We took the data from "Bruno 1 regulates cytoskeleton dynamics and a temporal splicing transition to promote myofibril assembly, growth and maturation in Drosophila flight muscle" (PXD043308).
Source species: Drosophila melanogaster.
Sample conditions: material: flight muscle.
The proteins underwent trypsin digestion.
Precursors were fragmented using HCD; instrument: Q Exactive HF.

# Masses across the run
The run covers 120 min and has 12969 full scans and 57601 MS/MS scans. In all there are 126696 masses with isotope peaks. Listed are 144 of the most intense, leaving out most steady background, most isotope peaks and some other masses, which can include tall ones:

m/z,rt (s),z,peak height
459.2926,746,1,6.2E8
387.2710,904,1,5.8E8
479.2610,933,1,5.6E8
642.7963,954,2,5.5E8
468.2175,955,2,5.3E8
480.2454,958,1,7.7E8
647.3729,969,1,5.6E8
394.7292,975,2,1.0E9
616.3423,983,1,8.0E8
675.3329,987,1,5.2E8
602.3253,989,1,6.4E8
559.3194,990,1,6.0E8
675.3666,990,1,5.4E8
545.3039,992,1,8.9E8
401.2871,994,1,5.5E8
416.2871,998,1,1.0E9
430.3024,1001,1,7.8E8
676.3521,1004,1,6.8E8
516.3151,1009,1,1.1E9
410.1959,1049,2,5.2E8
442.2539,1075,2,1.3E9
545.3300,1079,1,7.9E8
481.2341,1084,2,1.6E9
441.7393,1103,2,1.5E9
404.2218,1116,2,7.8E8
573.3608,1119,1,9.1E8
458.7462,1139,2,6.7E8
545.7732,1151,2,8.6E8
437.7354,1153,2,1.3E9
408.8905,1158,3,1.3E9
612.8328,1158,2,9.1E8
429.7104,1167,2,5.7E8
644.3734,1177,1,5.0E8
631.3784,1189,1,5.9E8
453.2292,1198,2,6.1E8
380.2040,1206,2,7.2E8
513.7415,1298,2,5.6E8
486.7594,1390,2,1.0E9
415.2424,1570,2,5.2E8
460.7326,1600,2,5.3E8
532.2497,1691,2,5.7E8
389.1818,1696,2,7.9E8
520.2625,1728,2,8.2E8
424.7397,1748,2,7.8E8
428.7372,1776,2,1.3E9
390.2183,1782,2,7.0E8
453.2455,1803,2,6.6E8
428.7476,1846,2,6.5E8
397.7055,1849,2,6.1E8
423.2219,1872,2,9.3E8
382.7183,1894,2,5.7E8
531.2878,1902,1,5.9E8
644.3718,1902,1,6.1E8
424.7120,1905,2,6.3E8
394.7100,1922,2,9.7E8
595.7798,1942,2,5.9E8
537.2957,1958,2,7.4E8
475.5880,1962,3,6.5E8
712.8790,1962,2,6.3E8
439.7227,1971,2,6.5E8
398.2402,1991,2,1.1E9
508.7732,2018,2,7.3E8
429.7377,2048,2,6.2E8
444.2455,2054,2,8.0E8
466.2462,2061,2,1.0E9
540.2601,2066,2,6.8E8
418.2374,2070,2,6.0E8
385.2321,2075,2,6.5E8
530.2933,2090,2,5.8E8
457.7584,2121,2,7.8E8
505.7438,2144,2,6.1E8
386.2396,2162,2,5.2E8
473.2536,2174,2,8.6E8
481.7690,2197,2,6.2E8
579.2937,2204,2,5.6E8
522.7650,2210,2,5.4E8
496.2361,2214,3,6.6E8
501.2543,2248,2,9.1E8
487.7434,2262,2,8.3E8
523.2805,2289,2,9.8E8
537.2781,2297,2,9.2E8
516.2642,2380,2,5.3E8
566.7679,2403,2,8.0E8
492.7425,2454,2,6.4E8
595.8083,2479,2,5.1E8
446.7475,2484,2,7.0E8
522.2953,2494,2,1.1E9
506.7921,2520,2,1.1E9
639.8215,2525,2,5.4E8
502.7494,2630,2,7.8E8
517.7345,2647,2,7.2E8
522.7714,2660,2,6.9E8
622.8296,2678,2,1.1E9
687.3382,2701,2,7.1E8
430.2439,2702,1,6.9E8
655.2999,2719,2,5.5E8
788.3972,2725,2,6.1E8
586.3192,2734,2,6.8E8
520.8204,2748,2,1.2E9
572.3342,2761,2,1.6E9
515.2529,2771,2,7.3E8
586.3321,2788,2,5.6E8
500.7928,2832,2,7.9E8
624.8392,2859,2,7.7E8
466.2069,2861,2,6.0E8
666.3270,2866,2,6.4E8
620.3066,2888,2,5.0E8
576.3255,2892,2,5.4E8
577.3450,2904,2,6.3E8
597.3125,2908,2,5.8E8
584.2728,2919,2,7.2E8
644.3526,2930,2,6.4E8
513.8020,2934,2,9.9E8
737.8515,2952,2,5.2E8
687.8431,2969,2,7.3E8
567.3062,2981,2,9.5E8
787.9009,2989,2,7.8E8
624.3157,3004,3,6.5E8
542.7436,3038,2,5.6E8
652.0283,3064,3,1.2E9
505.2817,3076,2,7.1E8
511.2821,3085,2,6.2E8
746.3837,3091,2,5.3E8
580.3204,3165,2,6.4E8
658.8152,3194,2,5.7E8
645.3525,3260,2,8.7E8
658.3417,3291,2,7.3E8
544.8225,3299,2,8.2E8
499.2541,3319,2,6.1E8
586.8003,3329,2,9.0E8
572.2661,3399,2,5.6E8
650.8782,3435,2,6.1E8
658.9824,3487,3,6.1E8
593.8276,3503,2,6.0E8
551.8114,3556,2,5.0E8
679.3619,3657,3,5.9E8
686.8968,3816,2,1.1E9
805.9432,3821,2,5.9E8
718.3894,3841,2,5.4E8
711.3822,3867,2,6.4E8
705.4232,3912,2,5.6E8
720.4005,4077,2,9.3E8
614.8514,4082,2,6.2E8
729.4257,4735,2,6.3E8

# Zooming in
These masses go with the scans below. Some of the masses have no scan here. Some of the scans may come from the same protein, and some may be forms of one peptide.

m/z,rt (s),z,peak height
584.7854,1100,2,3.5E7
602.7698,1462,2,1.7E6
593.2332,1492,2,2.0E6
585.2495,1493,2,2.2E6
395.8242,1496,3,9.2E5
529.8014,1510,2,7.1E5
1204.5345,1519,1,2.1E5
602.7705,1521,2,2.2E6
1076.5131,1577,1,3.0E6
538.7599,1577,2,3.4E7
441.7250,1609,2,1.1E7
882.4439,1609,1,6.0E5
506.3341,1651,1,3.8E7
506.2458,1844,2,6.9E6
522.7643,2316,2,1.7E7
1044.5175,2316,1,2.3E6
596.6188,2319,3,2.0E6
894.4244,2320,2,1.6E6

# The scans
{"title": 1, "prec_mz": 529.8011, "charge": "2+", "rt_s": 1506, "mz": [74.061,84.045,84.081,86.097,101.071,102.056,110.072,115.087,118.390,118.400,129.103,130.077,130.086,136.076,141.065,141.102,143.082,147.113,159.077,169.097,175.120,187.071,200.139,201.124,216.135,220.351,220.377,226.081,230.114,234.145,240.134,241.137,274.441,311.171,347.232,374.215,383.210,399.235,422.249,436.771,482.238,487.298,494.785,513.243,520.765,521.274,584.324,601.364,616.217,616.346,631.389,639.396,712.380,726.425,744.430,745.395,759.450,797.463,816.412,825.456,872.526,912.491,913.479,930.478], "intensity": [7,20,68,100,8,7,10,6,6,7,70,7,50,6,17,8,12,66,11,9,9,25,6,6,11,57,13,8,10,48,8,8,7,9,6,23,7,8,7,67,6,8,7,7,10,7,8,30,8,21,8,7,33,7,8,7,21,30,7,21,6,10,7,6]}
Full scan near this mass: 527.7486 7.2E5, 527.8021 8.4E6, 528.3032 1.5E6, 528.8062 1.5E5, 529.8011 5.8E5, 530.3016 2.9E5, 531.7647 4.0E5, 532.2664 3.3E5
Best match: ADLQRQLSK [confident]
From: Myosin heavy chain, muscle (Mhc, P05661)
What each peak is: 147.113 y1; 234.145 y2; 347.232 y3; 631.389 y5; 759.450 y6; 872.526 y7; 436.771 y7++; 187.071 b2; 584.324 b5; 712.380 b6; 825.456 b7; 912.491 b8; 129.103 y1-H2O; 130.086 y1-NH3; 216.135 y2-H2O; 159.077 a2; 797.463 a7; 201.124 internal LS; 84.045 imm(Q-NH3); 84.081 imm(K-NH3); 86.097 imm(L/I); 101.071 imm(Q)

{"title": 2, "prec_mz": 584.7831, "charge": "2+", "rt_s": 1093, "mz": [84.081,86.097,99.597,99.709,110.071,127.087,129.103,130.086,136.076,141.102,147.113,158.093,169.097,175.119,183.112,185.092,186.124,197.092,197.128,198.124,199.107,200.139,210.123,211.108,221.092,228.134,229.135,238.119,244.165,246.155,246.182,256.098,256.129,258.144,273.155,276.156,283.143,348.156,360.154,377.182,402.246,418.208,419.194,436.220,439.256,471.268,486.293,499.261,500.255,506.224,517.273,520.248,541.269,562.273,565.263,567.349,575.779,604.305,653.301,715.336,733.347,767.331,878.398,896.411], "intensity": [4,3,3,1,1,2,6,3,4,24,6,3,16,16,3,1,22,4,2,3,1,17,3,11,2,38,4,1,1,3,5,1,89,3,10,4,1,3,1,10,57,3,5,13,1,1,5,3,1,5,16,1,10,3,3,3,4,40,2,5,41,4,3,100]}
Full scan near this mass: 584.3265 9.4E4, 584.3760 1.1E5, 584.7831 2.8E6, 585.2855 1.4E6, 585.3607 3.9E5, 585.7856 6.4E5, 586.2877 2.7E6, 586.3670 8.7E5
Best match: SK[Carbamidomethyl]YESDGVAR [likely]
From: Myosin heavy chain, muscle (Mhc, P05661), if the peptide is right
What each peak is: 175.119 y1; 246.155 y2; 402.246 y4; 517.273 y5; 604.305 y6; 733.347 y7; 896.411 y8; 541.269 y9++; 273.155 b2; 436.220 b3; 565.263 b4; 158.093 y1-NH3; 499.261 y5-H2O; 715.336 y7-H2O; 878.398 y8-H2O; 256.129 b2-NH3; 418.208 b3-H2O; 419.194 b3-NH3; 575.779 prec-H2O++; 228.134 internal GVA; 136.076 imm(Y)

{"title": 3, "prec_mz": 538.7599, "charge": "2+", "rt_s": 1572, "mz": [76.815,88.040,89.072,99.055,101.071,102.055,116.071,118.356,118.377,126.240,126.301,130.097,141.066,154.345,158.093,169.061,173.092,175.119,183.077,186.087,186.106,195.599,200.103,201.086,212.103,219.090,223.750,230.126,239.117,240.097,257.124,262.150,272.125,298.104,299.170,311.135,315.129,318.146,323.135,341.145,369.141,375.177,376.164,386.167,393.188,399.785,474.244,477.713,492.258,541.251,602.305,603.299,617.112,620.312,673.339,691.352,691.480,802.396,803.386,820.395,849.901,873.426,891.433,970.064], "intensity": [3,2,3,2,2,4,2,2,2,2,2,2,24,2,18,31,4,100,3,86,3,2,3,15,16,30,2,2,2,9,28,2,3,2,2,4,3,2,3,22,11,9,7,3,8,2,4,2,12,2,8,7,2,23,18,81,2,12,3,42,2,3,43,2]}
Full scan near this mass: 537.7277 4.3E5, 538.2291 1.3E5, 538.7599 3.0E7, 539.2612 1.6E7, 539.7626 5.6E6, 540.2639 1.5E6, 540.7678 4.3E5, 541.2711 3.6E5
Best match: ANAEAQVW[Dioxidation]R [probable]
From: Myosin heavy chain, muscle (Mhc, P05661)
What each peak is: 175.119 y1; 393.188 y2; 492.258 y3; 620.312 y4; 691.352 y5; 820.395 y6; 891.433 y7; 186.087 b2; 257.124 b3; 386.167 b4; 375.177 y2-H2O; 376.164 y2-NH3; 474.244 y3-H2O; 602.305 y4-H2O; 873.426 y7-H2O; 169.061 b2-NH3; 240.097 b3-NH3; 369.141 b4-NH3; 158.093 a2; 173.092 internal AE-CO; 183.077 internal AE-H2O; 200.103 internal AQ; 201.086 internal AE; 272.125 internal AEA; 299.170 internal AQV; 315.129 internal NAE; 318.146 internal VW[Dioxidation]; 101.071 imm(Q); 102.055 imm(E)

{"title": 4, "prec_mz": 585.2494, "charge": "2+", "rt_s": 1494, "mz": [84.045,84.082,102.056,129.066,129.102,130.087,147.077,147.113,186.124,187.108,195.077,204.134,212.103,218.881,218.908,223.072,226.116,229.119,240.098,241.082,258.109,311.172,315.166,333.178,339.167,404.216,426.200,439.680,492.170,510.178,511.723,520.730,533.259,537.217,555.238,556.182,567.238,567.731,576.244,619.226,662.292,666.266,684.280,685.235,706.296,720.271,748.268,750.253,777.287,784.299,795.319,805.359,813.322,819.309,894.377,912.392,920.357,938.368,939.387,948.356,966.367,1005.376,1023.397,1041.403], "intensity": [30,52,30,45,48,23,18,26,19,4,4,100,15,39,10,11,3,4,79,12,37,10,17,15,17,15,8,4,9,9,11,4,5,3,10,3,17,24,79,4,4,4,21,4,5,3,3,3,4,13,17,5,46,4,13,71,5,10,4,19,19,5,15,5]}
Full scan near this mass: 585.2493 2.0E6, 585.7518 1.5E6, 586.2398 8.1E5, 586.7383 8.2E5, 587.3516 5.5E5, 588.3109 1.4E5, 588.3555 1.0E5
Best match: EQVEEEAEGK and a sodium ion in place of a proton (+21.982 Da), position not fixed by the fragments [probable]
From: Myosin heavy chain, muscle (Mhc, P05661)
What each peak is: 147.113 y1; 204.134 y2; 333.178 y3; 404.216 y4; 555.238 y5; 684.280 y6; 813.322 y7; 912.392 y8; 520.730 y9++; 258.109 b2; 966.367 b8; 1023.397 b9; 129.102 y1-H2O; 130.087 y1-NH3; 186.124 y2-H2O; 187.108 y2-NH3; 315.166 y3-H2O; 666.266 y6-H2O; 795.319 y7-H2O; 894.377 y8-H2O; 511.723 y9-H2O++; 240.098 b2-H2O; 241.082 b2-NH3; 339.167 b3-H2O; 819.309 b7-H2O; 948.356 b8-H2O; 1005.376 b9-H2O; 102.056 a1; 938.368 a8; 576.244 prec-H2O++; 229.119 internal VE; 84.045 imm(E-H2O); 84.082 imm(K-NH3)

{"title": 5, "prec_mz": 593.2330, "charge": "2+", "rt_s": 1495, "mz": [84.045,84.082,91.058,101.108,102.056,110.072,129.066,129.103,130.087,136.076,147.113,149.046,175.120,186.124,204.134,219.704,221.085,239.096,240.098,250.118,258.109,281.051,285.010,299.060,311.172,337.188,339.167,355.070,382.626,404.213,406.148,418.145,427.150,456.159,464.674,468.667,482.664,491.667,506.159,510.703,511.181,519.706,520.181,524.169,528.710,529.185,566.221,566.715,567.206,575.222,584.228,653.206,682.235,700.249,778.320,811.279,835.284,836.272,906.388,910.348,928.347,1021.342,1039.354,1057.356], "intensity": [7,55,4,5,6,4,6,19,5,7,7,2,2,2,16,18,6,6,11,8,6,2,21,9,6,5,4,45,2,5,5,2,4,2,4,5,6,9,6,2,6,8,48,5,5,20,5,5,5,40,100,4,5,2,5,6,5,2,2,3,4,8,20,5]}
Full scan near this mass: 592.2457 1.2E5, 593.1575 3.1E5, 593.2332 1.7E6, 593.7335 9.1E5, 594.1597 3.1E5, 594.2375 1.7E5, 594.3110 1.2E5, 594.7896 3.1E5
Against scan 4, this peptide measures about 15.97 Da heavier. The peaks in common include scan 4's b2, y1, y2 and y4. Shifted by that mass, divided by the ion's charge: that scan's b9 to 1039.354, y8 to 928.347, y9++ to 528.710.
Best match: EQVEEEAEGK plus a calcium ion in place of two protons (+37.947 Da), site not determined [probable]
From: Myosin heavy chain, muscle (Mhc, P05661)
What each peak is: 147.113 y1; 204.134 y2; 404.213 y4; 928.347 y8; 464.674 y8++; 528.710 y9++; 258.109 b2; 524.169 b4; 653.206 b5; 1039.354 b9; 129.103 y1-H2O; 130.087 y1-NH3; 186.124 y2-H2O; 811.279 y7-H2O; 406.148 y7-H2O++; 910.348 y8-H2O; 519.706 y9-H2O++; 240.098 b2-H2O; 339.167 b3-H2O; 506.159 b4-H2O; 835.284 b7-H2O; 836.272 b7-NH3; 1021.342 b9-H2O; 102.056 a1; 584.228 prec-H2O++; 84.045 imm(E-H2O); 84.082 imm(K-NH3); 101.108 imm(K)

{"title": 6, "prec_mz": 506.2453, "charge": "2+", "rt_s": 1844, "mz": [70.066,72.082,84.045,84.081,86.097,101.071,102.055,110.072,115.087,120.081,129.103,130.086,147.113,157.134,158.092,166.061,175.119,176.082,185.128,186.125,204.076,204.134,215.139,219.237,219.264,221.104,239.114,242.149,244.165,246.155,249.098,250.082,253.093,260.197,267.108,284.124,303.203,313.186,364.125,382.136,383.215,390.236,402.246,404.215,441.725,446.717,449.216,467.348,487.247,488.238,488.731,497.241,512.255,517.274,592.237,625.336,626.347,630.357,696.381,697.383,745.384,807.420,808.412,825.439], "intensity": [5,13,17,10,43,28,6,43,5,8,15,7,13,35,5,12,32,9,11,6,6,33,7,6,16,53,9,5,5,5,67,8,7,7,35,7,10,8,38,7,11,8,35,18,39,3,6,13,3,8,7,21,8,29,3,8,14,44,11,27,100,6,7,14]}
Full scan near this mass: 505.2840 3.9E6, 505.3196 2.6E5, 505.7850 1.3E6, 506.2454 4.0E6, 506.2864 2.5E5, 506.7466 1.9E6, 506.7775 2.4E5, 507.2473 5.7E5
Best match: EHDLDNLR [confident]
From: Myosin heavy chain, muscle (Mhc, P05661)
What each peak is: 175.119 y1; 402.246 y3; 517.274 y4; 630.357 y5; 745.384 y6; 441.725 y7++; 267.108 b2; 382.136 b3; 158.092 y1-NH3; 249.098 b2-H2O; 364.125 b3-H2O; 592.237 b5-H2O; 102.055 a1; 239.114 a2; 497.241 prec-H2O++; 253.093 internal HD; 84.045 imm(E-H2O); 86.097 imm(L/I); 110.072 imm(H)

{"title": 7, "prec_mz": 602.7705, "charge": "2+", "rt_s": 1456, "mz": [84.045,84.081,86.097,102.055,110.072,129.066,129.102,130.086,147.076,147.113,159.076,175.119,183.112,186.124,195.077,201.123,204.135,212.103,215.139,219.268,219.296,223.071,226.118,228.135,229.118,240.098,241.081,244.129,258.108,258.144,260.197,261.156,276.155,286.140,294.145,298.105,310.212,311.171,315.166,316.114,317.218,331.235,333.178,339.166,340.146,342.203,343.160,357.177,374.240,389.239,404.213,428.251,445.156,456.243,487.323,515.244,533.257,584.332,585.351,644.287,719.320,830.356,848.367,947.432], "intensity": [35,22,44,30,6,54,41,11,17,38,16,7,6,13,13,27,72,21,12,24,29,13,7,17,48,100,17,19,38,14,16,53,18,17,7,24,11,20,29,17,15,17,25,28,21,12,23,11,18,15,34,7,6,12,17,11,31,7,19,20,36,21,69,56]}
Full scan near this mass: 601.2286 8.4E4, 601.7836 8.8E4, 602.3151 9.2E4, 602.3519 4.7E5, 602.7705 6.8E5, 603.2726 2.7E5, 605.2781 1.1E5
Relative to scan 5, this peptide measures about 19.08 Da heavier. Shared peaks include scan 5's b2, y1, y2 and y4. Moved by the same mass: that scan's y8 to 947.432.
Best match: EQVEE[Carbamidomethyl]EAEGK [likely]
From: Myosin heavy chain, muscle (Mhc, P05661), if the peptide is right
What each peak is: 147.113 y1; 204.135 y2; 333.178 y3; 404.213 y4; 533.257 y5; 719.320 y6; 848.367 y7; 947.432 y8; 258.108 b2; 357.177 b3; 129.102 y1-H2O; 130.086 y1-NH3; 186.124 y2-H2O; 315.166 y3-H2O; 515.244 y5-H2O; 830.356 y7-H2O; 240.098 b2-H2O; 241.081 b2-NH3; 339.166 b3-H2O; 340.146 b3-NH3; 102.055 a1; 201.123 internal VE-CO; 228.135 internal QV; 229.118 internal VE; 298.105 internal EE[Carbamidomethyl]-H2O; 316.114 internal EE[Carbamidomethyl]; 445.156 internal EE[Carbamidomethyl]E; 84.045 imm(E-H2O); 84.081 imm(K-NH3)

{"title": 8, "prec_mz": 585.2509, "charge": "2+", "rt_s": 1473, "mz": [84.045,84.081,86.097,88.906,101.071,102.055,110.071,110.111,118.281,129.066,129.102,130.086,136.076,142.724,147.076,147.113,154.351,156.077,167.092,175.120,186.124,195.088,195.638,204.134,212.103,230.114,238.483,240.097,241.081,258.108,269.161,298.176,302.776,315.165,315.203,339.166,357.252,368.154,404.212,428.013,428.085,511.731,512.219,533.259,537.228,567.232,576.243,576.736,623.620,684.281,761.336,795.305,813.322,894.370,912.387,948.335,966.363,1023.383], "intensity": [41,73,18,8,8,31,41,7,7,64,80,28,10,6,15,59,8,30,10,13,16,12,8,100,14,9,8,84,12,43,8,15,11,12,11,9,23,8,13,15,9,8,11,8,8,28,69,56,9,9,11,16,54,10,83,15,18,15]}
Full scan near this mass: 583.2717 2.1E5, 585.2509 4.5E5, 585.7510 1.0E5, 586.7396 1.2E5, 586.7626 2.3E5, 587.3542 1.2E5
The same precursor as scan 4 and at about the same time. A modification may sit on another residue here, which would move the fragments between the two sites. The peaks in common include that scan's b8, b9, y1, y2, y4, y6, y7 and y8.
Best match: EQVEEEAEGK, carrying a sodium ion in place of a proton (+21.982 Da) at an undetermined site [probable]
From: Myosin heavy chain, muscle (Mhc, P05661)
What each peak is: 147.113 y1; 204.134 y2; 404.212 y4; 533.259 y5; 684.281 y6; 813.322 y7; 912.387 y8; 258.108 b2; 966.363 b8; 1023.383 b9; 129.102 y1-H2O; 130.086 y1-NH3; 186.124 y2-H2O; 315.165 y3-H2O; 795.305 y7-H2O; 894.370 y8-H2O; 511.731 y9-H2O++; 512.219 y9-NH3++; 240.097 b2-H2O; 241.081 b2-NH3; 339.166 b3-H2O; 102.055 a1; 230.114 a2; 576.243 prec-H2O++; 576.736 prec-NH3++; 84.045 imm(E-H2O); 84.081 imm(K-NH3); 101.071 imm(Q)

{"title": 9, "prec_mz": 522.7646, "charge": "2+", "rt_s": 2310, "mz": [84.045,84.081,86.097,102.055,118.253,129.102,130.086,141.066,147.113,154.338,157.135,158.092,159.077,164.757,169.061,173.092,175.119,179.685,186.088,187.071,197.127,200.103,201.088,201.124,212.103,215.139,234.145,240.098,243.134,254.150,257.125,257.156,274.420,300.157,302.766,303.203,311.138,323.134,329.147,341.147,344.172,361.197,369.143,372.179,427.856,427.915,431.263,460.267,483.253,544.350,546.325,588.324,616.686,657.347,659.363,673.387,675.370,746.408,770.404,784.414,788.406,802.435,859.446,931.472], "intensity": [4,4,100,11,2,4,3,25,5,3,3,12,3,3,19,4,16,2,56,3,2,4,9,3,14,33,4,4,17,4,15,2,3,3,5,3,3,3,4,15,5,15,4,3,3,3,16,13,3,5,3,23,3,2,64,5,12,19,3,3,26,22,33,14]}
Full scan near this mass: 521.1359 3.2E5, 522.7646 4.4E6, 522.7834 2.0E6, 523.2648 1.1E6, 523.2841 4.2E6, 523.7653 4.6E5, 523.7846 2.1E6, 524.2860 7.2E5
Compared with scan 3, the neutral mass is about 31.99 Da lighter. The peaks in common include scan 3's b2, b3 and y1. Moved by the same mass: that scan's y2 to 361.197, y3 to 460.267, y4 to 588.324, y5 to 659.363, y6 to 788.406.
Best match: ANAEAQVWR [confident]
From: Myosin heavy chain, muscle (Mhc, P05661)
What each peak is: 175.119 y1; 361.197 y2; 460.267 y3; 588.324 y4; 659.363 y5; 788.406 y6; 859.446 y7; 186.088 b2; 257.125 b3; 344.172 y2-NH3; 169.061 b2-NH3; 240.098 b3-NH3; 369.143 b4-NH3; 158.092 a2; 173.092 internal AE-CO; 200.103 internal AQ; 201.088 internal AE; 311.138 internal EAQ-H2O; 329.147 internal EAQ; 84.045 imm(E-H2O); 102.055 imm(E)
Looks chimeric with: IEEEIGAGVK, 2+, precursor 522.78. Ions: 147.113 y1; 243.134 b2; 303.203 y3; 372.179 b3; 431.263 y5; 544.350 y6; 673.387 y7; 802.435 y8; 931.472 y9

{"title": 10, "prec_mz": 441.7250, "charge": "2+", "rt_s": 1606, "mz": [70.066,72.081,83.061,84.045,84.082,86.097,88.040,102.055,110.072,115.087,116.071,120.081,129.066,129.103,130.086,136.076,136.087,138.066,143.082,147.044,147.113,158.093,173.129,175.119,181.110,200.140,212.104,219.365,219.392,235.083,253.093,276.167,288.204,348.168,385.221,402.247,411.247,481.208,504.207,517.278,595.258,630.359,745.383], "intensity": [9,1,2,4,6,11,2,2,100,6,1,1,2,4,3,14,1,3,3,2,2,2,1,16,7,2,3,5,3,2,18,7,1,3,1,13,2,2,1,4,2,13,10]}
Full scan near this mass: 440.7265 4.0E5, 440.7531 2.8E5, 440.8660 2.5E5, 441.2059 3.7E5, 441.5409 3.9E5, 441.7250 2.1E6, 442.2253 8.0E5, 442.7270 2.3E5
Relative to scan 6, the neutral mass is about 129.04 Da lighter. Recurring here: that scan's y1, y3, y4, y5 and y6. Moved by the same mass: that scan's b3 to 253.093 (b2 here).
Best match: HDLDNLR [confident]
From: Myosin heavy chain, muscle (Mhc, P05661)
What each peak is: 175.119 y1; 288.204 y2; 402.247 y3; 517.278 y4; 630.359 y5; 745.383 y6; 253.093 b2; 481.208 b4; 595.258 b5; 158.093 y1-NH3; 385.221 y3-NH3; 235.083 b2-H2O; 348.168 b3-H2O; 86.097 imm(L/I); 88.040 imm(D); 110.072 imm(H)

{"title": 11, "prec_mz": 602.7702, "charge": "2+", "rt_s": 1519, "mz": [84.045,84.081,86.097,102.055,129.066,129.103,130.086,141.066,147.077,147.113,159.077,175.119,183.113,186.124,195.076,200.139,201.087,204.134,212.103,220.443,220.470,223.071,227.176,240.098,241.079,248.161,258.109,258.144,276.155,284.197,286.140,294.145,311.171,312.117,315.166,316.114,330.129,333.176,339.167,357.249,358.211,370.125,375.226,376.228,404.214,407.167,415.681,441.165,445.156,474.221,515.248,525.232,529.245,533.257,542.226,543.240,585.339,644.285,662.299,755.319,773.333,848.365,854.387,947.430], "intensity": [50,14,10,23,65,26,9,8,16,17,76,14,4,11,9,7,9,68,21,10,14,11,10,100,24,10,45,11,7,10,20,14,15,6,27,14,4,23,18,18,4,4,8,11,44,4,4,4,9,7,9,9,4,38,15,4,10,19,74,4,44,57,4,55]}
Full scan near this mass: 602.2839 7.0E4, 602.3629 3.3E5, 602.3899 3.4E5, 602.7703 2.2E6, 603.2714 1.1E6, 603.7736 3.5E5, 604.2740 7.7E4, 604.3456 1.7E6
Against scan 5, this peptide measures about 19.07 Da heavier. Shared peaks include scan 5's b2, y1, y2 and y4. Shifted by that mass, divided by the ion's charge: that scan's b4 to 543.240, y8 to 947.430, y8++ to 474.221.
Best match: EQVE[Carbamidomethyl]EEAEGK [probable]
From: Myosin heavy chain, muscle (Mhc, P05661)
What each peak is: 147.113 y1; 204.134 y2; 333.176 y3; 404.214 y4; 533.257 y5; 662.299 y6; 848.365 y7; 947.430 y8; 474.221 y8++; 258.109 b2; 543.240 b4; 129.103 y1-H2O; 130.086 y1-NH3; 186.124 y2-H2O; 315.166 y3-H2O; 515.248 y5-H2O; 644.285 y6-H2O; 415.681 y7-H2O++; 529.245 y9-H2O++; 240.098 b2-H2O; 241.079 b2-NH3; 339.167 b3-H2O; 525.232 b4-H2O; 102.055 a1; 201.087 internal EA; 258.144 internal VE[Carbamidomethyl]-CO; 286.140 internal VE[Carbamidomethyl]; 312.117 internal EEA-H2O; 316.114 internal E[Carbamidomethyl]E; 330.129 internal EEA; 445.156 internal E[Carbamidomethyl]EE; 84.045 imm(E-H2O); 84.081 imm(K-NH3)

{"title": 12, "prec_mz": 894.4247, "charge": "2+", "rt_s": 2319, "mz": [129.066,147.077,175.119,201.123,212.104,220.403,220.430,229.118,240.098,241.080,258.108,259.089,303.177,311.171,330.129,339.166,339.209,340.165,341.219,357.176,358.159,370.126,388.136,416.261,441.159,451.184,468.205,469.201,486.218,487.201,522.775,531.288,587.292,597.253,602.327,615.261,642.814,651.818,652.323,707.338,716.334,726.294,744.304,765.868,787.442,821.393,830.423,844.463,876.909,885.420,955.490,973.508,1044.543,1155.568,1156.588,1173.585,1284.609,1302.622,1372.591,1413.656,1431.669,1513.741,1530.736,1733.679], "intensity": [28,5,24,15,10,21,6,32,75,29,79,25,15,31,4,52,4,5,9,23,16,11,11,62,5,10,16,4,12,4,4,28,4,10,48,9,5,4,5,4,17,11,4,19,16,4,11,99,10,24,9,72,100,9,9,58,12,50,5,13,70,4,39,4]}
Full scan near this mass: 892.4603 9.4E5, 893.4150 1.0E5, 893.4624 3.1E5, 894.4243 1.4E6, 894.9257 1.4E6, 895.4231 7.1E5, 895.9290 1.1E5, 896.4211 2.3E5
Compared with scan 11, the neutral mass is about 583.31 Da heavier. Shared peaks include that scan's b2. Shifted by that mass, divided by the ion's charge: that scan's y2 to 787.442 (y6 here), y7 to 1431.669 (y12 here), y8 to 1530.736 (y13 here), y8++ to 765.868 (y13++ here).
Best match: EQVEEEAEGK[Carbamidomethyl]ADLQR [probable]
From: Myosin heavy chain, muscle (Mhc, P05661)
What each peak is: 175.119 y1; 303.177 y2; 416.261 y3; 531.288 y4; 602.327 y5; 787.442 y6; 844.463 y7; 973.508 y8; 1044.543 y9; 522.775 y9++; 1173.585 y10; 587.292 y10++; 1302.622 y11; 651.818 y11++; 1431.669 y12; 716.334 y12++; 1530.736 y13; 765.868 y13++; 258.108 b2; 357.176 b3; 486.218 b4; 615.261 b5; 744.304 b6; 1372.591 b12; 955.490 y8-H2O; 1155.568 y10-H2O; 1284.609 y11-H2O; 642.814 y11-H2O++; 1413.656 y12-H2O; 707.338 y12-H2O++; 821.393 y14-NH3++; 240.098 b2-H2O; 241.080 b2-NH3; 339.166 b3-H2O; 468.205 b4-H2O; 597.253 b5-H2O; 726.294 b6-H2O; 885.420 prec-H2O++; 201.123 internal VE-CO; 229.118 internal VE; 330.129 internal EEA; 358.159 internal VEE; 370.126 internal EEE-H2O; 388.136 internal EEE; 487.201 internal VEEE; 652.323 y11++ iso1

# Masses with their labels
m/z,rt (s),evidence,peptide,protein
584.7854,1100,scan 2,SK[Carbamidomethyl]YESDGVAR (uncertain),"Mhc, if the peptide is right"
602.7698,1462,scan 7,EQVEE[Carbamidomethyl]EAEGK (uncertain),"Mhc, if the peptide is right"
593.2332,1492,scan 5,"EQVEEEAEGK plus a calcium ion in place of two protons (+37.947 Da), site not determined",Mhc
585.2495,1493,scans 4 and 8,EQVEEEAEGK with a sodium ion in place of a proton (+21.982 Da); the site is not settled,Mhc
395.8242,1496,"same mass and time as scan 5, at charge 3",EQVEEEAEGK + a calcium ion in place of two protons (+37.947 Da) (site open),Mhc
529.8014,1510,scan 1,ADLQRQLSK,Mhc
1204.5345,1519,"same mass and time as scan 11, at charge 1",EQVE[Carbamidomethyl]EEAEGK,Mhc
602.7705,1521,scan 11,EQVE[Carbamidomethyl]EEAEGK,Mhc
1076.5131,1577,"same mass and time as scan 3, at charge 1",ANAEAQVW[Dioxidation]R,Mhc
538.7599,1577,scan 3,ANAEAQVW[Dioxidation]R,Mhc
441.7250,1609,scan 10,HDLDNLR,Mhc
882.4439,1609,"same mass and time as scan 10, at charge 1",HDLDNLR,Mhc
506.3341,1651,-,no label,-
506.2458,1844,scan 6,EHDLDNLR,Mhc
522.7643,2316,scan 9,ANAEAQVWR,Mhc
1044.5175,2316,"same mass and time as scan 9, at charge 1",ANAEAQVWR,Mhc
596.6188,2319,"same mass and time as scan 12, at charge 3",EQVEEEAEGK[Carbamidomethyl]ADLQR,Mhc
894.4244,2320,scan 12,EQVEEEAEGK[Carbamidomethyl]ADLQR,Mhc

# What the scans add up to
- Scans 1, 3, 4, 5, 6, 8, 9, 10, 11 and 12: 6 peptides of Myosin heavy chain, muscle (Mhc, P05661). These scans cover residues 1336-1371 of its 1962 residues. Scans 2 and 7 may belong here too.